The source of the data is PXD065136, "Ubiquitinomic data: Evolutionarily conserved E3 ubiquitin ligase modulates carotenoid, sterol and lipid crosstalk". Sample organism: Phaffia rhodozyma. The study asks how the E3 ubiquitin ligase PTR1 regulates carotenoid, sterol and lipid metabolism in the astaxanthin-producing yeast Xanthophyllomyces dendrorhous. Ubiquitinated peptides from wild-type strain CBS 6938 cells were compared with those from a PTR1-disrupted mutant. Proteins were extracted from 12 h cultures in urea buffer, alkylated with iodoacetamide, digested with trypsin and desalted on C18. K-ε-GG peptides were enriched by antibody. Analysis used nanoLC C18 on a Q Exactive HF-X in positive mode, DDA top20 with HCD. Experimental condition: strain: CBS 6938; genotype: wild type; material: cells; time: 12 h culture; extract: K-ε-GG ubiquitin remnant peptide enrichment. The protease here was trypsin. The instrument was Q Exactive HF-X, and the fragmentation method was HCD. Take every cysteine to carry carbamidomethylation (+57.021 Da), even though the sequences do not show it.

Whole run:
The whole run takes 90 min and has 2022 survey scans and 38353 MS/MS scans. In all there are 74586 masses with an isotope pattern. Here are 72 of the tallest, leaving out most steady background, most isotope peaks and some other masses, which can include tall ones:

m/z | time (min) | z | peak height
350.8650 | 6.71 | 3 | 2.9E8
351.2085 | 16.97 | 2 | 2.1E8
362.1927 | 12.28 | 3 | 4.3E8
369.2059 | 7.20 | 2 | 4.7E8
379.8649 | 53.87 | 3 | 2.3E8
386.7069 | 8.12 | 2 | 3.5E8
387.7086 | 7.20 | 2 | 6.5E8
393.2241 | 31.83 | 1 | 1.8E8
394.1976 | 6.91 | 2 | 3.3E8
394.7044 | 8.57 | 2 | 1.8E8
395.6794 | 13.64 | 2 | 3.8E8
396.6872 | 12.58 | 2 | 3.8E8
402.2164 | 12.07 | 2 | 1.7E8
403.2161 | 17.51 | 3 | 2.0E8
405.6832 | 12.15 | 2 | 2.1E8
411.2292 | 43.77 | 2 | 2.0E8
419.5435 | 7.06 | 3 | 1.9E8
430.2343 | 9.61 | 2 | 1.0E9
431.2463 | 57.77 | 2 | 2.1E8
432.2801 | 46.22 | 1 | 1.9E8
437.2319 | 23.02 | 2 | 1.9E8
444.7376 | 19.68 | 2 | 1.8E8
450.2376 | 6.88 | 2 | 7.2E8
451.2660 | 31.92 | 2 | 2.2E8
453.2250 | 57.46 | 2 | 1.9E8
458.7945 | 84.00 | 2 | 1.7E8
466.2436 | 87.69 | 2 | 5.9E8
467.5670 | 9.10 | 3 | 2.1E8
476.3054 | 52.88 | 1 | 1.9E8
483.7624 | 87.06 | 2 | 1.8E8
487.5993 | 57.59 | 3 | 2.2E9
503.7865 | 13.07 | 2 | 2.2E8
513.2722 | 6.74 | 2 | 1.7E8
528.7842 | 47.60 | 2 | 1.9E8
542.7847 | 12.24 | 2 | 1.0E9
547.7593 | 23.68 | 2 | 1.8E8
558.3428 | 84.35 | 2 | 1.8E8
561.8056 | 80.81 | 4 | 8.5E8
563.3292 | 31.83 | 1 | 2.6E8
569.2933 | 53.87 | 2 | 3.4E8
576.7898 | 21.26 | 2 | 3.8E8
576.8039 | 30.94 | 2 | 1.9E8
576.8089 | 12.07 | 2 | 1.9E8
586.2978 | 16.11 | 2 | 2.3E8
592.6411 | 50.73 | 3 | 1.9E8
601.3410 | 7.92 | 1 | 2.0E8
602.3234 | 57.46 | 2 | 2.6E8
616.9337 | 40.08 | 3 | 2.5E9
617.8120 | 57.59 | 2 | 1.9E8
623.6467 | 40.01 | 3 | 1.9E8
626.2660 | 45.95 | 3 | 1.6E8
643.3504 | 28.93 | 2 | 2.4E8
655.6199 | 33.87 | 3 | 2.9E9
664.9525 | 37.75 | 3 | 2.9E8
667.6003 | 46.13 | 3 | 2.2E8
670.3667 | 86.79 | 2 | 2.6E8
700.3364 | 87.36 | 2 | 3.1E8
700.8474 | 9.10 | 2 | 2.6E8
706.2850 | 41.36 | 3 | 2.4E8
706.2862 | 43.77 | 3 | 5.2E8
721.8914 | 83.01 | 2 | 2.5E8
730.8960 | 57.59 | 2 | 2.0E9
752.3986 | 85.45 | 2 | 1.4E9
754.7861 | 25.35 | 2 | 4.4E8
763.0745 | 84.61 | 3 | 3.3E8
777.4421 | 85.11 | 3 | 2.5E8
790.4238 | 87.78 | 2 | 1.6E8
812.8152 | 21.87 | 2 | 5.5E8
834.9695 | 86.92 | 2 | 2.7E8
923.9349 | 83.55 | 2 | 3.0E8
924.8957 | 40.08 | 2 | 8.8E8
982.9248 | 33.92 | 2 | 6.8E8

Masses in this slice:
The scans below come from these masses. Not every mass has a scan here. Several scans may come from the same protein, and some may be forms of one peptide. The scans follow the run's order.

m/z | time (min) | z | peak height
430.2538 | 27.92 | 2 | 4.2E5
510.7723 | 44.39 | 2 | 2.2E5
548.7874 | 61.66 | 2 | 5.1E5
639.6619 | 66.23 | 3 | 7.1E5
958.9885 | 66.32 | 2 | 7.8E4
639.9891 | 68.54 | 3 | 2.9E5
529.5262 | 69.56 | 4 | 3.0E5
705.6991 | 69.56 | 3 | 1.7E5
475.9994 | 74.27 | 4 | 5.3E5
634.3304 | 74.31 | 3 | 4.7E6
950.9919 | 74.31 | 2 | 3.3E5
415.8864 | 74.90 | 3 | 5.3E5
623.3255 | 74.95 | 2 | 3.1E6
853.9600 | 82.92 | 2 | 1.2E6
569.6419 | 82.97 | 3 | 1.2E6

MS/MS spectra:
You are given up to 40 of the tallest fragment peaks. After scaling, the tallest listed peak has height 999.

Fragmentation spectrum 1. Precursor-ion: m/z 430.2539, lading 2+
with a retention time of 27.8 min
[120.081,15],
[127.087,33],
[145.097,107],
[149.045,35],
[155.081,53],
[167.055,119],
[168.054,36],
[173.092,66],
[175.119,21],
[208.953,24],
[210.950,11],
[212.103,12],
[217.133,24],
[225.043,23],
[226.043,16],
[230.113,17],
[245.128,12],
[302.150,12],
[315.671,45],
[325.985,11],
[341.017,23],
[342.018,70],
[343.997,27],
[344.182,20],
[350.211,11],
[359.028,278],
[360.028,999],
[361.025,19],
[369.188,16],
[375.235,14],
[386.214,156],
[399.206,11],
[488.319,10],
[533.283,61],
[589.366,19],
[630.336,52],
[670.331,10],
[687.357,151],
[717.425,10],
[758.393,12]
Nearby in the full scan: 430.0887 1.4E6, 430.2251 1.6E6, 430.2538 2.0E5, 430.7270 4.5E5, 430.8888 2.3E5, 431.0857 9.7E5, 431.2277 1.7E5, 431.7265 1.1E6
Assignment: AAQTILSR
Match confidence: 90%
Protein: Uricase (A0A0F7SNW7, Phaffia rhodozyma)
Interpreted peaks: 175.12 = y1, 350.21 = y6-H2O 2+, 375.24 = y3, 488.32 = y4, 589.37 = y5, 717.43 = y6
Looks chimeric with: TAGPFPNR [z=2] - 173.09 = b2, 230.11 = b3, 386.21 = y3, 533.28 = y4, 630.34 = y5, 687.36 = y6, 758.39 = y7

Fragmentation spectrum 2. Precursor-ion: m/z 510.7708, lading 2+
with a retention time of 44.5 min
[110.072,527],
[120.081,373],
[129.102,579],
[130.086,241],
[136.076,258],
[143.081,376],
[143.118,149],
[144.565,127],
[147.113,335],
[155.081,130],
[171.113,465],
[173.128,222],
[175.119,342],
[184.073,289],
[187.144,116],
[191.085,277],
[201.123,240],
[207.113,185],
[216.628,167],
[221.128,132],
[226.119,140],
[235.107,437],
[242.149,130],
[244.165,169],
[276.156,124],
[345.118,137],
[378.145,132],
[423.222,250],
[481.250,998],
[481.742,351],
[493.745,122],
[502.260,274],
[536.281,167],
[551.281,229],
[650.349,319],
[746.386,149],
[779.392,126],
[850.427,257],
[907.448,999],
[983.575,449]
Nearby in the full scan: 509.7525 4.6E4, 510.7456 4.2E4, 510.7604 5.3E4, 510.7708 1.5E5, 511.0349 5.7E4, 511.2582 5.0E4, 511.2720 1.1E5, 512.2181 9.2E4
Assignment: IGAEVQFEK
Match confidence: 99%
Protein: Uricase (A0A0F7SNW7, Phaffia rhodozyma)
Interpreted peaks: 120.08 = imm(F), 129.10 = y1-H2O, 130.09 = y1-NH3, 143.12 = a2, 147.11 = y1, 171.11 = b2, 242.15 = b3, 276.16 = y2, 423.22 = y3, 502.26 = precursor-NH3 2+, 551.28 = y4, 650.35 = y5, 779.39 = y6, 850.43 = y7, 907.45 = y8

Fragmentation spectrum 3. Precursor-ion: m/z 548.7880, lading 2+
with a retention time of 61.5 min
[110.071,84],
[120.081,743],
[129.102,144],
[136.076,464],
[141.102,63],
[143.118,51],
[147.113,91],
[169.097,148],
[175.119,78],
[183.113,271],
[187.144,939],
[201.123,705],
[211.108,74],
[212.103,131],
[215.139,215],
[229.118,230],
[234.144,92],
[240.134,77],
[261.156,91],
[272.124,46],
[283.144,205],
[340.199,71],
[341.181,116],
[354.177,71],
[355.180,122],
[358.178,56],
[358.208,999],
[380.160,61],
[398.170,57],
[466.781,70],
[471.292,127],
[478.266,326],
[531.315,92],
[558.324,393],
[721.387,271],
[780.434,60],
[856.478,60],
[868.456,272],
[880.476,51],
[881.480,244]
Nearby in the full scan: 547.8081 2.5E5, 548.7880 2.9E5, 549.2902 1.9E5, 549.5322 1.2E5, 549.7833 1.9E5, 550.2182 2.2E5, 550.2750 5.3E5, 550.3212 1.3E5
Assignment: EVFYSLPNK
Match confidence: 99%
Protein: Uricase (A0A0F7SNW7, Phaffia rhodozyma)
Interpreted peaks: 120.08 = imm(F), 129.10 = y1-H2O, 136.08 = imm(Y), 147.11 = y1, 201.12 = a2, 211.11 = b2-H2O, 212.10 = internal PN, 229.12 = b2, 261.16 = y2, 340.20 = y3-H2O, 341.18 = y3-NH3, 358.18 = b3-H2O, 358.21 = y3, 380.16 = internal FYS-H2O, 398.17 = internal FYS, 471.29 = y4, 558.32 = y5, 721.39 = y6, 868.46 = y7

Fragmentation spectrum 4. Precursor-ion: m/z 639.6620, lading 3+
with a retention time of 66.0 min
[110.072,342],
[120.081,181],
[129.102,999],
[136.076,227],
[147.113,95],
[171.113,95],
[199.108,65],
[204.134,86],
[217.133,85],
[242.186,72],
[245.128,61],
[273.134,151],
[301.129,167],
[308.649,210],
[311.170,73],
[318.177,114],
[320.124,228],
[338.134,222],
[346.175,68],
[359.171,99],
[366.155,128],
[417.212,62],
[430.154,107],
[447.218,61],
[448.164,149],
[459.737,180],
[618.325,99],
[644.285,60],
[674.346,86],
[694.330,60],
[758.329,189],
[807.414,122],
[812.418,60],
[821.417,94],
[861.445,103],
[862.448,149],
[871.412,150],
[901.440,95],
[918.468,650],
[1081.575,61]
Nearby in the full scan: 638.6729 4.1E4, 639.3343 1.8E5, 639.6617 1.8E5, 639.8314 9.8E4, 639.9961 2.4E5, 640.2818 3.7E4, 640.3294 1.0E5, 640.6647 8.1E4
Assignment: HYM[+15.9949]PVNLKPFNLENGK
Match confidence: 99%
Protein: Uricase (A0A0F7SNW7, Phaffia rhodozyma)
Interpreted peaks: 110.07 = imm(H), 120.08 = imm(F), 129.10 = y1-H2O, 136.08 = imm(Y), 147.11 = y1, 204.13 = y2, 217.13 = internal PF-CO, 242.19 = internal LK, 245.13 = internal PF, 273.13 = a2, 301.13 = b2, 311.17 = internal PVN, 318.18 = y3, 359.17 = internal PFN, 430.15 = b3-H2O, 447.22 = y4, 448.16 = b3, 459.74 = y8 2+, 618.33 = precursor-CH4SO 3+, 644.29 = b5, 674.35 = y6, 694.33 = b6-CH4SO, 758.33 = b6, 807.41 = b7-CH4SO, 821.42 = y7, 871.41 = b7, 901.44 = y8-NH3, 918.47 = y8

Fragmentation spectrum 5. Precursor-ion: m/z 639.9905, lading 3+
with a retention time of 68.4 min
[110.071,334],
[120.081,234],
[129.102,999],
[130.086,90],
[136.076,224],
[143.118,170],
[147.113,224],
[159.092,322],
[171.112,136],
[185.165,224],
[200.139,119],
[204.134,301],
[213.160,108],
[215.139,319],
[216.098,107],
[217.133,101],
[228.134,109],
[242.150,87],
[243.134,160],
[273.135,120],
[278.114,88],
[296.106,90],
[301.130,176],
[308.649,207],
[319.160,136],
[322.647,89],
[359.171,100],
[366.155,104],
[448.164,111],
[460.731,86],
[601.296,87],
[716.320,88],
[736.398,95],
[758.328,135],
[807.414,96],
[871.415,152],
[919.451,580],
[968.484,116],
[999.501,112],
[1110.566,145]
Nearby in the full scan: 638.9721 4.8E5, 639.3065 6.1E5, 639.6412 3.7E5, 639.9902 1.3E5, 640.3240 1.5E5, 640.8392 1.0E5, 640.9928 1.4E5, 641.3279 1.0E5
Against scan 4, the neutral mass is about 0.99 Da heavier. Recurring here: scan 4's b2, b3, b6, b7, y1 and y2. Moved by the same mass: that scan's y3 to 319.16, y8 to 919.45.
Assignment: HYM[+15.9949]PVNLKPFNLEN[+0.9840]GK
Match confidence: 98%
Protein: Uricase (A0A0F7SNW7, Phaffia rhodozyma)
Interpreted peaks: 110.07 = imm(H), 120.08 = imm(F), 129.10 = y1-H2O, 130.09 = y1-NH3, 136.08 = imm(Y), 147.11 = y1, 200.14 = internal NL-CO, 204.13 = y2, 215.14 = internal LE-CO, 228.13 = internal NL, 243.13 = internal LE, 273.14 = a2, 301.13 = b2, 319.16 = y3, 322.65 = b5 2+, 359.17 = internal PFN, 448.16 = b3, 601.30 = internal PFNLE, 716.32 = internal PFNLEN[+0.9840], 758.33 = b6, 807.41 = b7-CH4SO, 871.42 = b7, 919.45 = y8, 999.50 = b8

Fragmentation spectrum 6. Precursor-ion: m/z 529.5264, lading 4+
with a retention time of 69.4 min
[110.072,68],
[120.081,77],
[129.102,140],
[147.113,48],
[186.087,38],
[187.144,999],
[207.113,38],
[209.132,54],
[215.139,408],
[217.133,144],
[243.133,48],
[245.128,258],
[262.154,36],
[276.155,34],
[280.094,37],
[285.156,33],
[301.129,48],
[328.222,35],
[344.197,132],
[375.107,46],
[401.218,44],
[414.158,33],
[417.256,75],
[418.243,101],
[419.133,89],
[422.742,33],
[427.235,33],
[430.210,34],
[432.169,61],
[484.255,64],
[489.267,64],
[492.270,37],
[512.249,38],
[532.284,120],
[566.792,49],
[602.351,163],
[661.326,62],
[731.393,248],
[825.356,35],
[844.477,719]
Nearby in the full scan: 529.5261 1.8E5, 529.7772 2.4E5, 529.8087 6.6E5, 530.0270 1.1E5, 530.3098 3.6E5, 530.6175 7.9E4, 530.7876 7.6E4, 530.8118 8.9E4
Assignment: HYMPVNLKPFNLEN[+0.9840]GKGR
Match confidence: 90%
Protein: Uricase (A0A0F7SNW7, Phaffia rhodozyma)
Interpreted peaks: 110.07 = imm(H), 120.08 = imm(F), 209.13 = y4 2+, 301.13 = b2, 414.16 = b3-H2O, 417.26 = y4, 432.17 = b3, 532.28 = y5, 566.79 = y10 2+, 661.33 = y6

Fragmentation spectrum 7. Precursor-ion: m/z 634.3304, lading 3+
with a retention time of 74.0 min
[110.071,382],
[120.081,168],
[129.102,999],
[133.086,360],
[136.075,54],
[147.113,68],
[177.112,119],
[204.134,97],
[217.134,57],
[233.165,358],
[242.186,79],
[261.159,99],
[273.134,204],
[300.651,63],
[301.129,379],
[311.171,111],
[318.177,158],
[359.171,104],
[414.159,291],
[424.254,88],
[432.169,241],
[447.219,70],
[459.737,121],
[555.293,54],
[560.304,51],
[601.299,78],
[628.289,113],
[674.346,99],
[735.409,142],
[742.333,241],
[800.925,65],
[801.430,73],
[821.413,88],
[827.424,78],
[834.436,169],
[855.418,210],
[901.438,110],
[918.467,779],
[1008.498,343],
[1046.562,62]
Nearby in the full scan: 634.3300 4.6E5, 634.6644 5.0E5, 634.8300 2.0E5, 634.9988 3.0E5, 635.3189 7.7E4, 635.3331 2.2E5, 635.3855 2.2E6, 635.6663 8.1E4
Relative to scan 4, the neutral mass is about 15.99 Da lighter. The peaks in common include scan 4's y1, y2, y3, y4, y6, y7, y8 and y8 2+. Moved by the same mass: that scan's b3 to 432.17, b5 to 628.29, b6 to 742.33, b7 to 855.42.
Assignment: HYMPVNLKPFNLENGK
Match confidence: 99%
Protein: Uricase (A0A0F7SNW7, Phaffia rhodozyma)
Interpreted peaks: 110.07 = imm(H), 120.08 = imm(F), 129.10 = y1-H2O, 136.08 = imm(Y), 147.11 = y1, 204.13 = y2, 242.19 = internal LK, 273.13 = a2, 301.13 = b2, 311.17 = internal PVN, 318.18 = y3, 359.17 = internal PFN, 414.16 = b3-H2O, 424.25 = internal PVNL, 432.17 = b3, 447.22 = y4, 459.74 = y8 2+, 560.30 = y5, 601.30 = internal PFNLE, 628.29 = b5, 674.35 = y6, 735.41 = y13 2+, 742.33 = b6, 800.93 = y14 2+, 801.43 = y14 2+ M+1, 821.41 = y7, 827.42 = a7, 855.42 = b7, 901.44 = y8-NH3, 918.47 = y8, 1046.56 = y9

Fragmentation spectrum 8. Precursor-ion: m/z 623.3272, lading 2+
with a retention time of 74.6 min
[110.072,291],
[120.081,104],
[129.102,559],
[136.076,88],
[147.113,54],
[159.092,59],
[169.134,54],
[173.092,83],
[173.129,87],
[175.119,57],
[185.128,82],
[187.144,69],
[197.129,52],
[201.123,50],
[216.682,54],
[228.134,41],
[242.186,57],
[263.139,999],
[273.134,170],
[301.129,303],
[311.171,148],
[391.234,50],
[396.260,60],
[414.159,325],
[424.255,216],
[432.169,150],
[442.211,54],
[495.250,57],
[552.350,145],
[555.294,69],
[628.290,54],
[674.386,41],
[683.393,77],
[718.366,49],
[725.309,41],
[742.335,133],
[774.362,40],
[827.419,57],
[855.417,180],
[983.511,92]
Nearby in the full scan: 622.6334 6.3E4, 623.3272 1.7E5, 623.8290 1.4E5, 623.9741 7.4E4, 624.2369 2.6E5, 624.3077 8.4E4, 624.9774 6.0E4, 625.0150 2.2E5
Compared with scan 7, this peptide measures about 655.33 Da lighter. Shared peaks include scan 7's b2, b3, b5, b6 and b7. Moved by the same mass: that scan's y8 to 263.14 (y2 here), y9 to 391.23 (y3 here).
Assignment: HYMPVNLKPF
Match confidence: 99%
Protein: Uricase (A0A0F7SNW7, Phaffia rhodozyma)
Interpreted peaks: 110.07 = imm(H), 120.08 = imm(F), 136.08 = imm(Y), 169.13 = internal PV-CO, 197.13 = internal PV, 228.13 = internal NL, 242.19 = internal LK, 263.14 = y2, 273.13 = a2, 301.13 = b2, 311.17 = internal PVN, 391.23 = y3, 414.16 = b3-H2O, 424.26 = internal PVNL, 432.17 = b3, 442.21 = internal MPVN, 552.35 = internal PVNLK, 628.29 = b5, 725.31 = b6-NH3, 742.34 = b6, 827.42 = a7, 855.42 = b7, 983.51 = b8

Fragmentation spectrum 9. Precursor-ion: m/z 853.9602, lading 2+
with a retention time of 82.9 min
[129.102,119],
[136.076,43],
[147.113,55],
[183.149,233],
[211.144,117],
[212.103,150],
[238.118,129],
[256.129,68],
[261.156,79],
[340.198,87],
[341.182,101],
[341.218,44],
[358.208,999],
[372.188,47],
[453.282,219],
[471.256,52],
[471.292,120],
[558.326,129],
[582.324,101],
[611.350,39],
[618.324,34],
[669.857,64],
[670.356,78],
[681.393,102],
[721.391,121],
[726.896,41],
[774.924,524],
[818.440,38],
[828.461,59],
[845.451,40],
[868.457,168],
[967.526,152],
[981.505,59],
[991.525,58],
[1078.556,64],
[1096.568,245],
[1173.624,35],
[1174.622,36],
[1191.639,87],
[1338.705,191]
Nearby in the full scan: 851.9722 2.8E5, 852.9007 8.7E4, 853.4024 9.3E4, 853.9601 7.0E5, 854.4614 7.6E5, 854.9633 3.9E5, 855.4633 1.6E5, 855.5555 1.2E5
Relative to scan 3, this peptide measures about 610.34 Da heavier. The peaks in common include scan 3's y1, y2, y3, y4, y5, y6 and y7.
Assignment: ASPIK[+114.0429]EVFYSLPNK
Match confidence: 99%
Protein: Uricase (A0A0F7SNW7, Phaffia rhodozyma)
Interpreted peaks: 129.10 = y1-H2O, 136.08 = imm(Y), 147.11 = y1, 183.15 = internal PI-CO, 211.14 = internal PI, 212.10 = internal PN, 238.12 = b3-H2O, 256.13 = b3, 261.16 = y2, 340.20 = y3-H2O, 341.18 = y3-NH3, 358.21 = y3, 372.19 = internal K[+114.0429]E, 453.28 = y4-H2O, 471.26 = internal K[+114.0429]EV, 471.29 = y4, 558.33 = y5, 582.32 = internal PIK[+114.0429]E, 611.35 = b5, 618.32 = internal K[+114.0429]EVF, 669.86 = y10 2+, 670.36 = y10 2+ M+1, 681.39 = internal PIK[+114.0429]EV, 721.39 = y6, 774.92 = y12 2+, 818.44 = y13 2+, 828.46 = internal PIK[+114.0429]EVF, 845.45 = precursor-NH3 2+, 868.46 = y7, 967.53 = y8, 1078.56 = y9-H2O, 1096.57 = y9, 1338.71 = y10

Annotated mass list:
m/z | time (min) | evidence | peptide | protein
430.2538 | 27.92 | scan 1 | AAQTILSR | Uricase (A0A0F7SNW7)
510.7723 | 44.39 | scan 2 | IGAEVQFEK | Uricase (A0A0F7SNW7)
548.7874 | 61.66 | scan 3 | EVFYSLPNK | Uricase (A0A0F7SNW7)
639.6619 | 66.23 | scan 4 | HYM[+15.9949]PVNLKPFNLENGK | Uricase (A0A0F7SNW7)
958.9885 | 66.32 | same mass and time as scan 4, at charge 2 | HYM[+15.9949]PVNLKPFNLENGK | Uricase (A0A0F7SNW7)
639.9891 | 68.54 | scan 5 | HYM[+15.9949]PVNLKPFNLEN[+0.9840]GK | Uricase (A0A0F7SNW7)
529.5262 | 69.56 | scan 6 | HYMPVNLKPFNLEN[+0.9840]GKGR | Uricase (A0A0F7SNW7)
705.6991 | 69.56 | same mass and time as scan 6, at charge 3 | HYMPVNLKPFNLEN[+0.9840]GKGR | Uricase (A0A0F7SNW7)
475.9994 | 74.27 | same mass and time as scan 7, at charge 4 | HYMPVNLKPFNLENGK | Uricase (A0A0F7SNW7)
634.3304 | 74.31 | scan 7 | HYMPVNLKPFNLENGK | Uricase (A0A0F7SNW7)
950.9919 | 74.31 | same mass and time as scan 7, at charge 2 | HYMPVNLKPFNLENGK | Uricase (A0A0F7SNW7)
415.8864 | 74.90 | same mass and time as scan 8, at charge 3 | HYMPVNLKPF | Uricase (A0A0F7SNW7)
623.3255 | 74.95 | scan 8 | HYMPVNLKPF | Uricase (A0A0F7SNW7)
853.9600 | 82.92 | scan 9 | ASPIK[+114.0429]EVFYSLPNK | Uricase (A0A0F7SNW7)
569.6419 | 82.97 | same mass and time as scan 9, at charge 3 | ASPIK[+114.0429]EVFYSLPNK | Uricase (A0A0F7SNW7)

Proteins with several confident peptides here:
- Scans 1, 2, 3, 4, 5, 6, 7, 8 and 9: 7 peptides of Uricase (A0A0F7SNW7, Phaffia rhodozyma). These scans cover residues 222-230 and 258-297 of its 321 residues.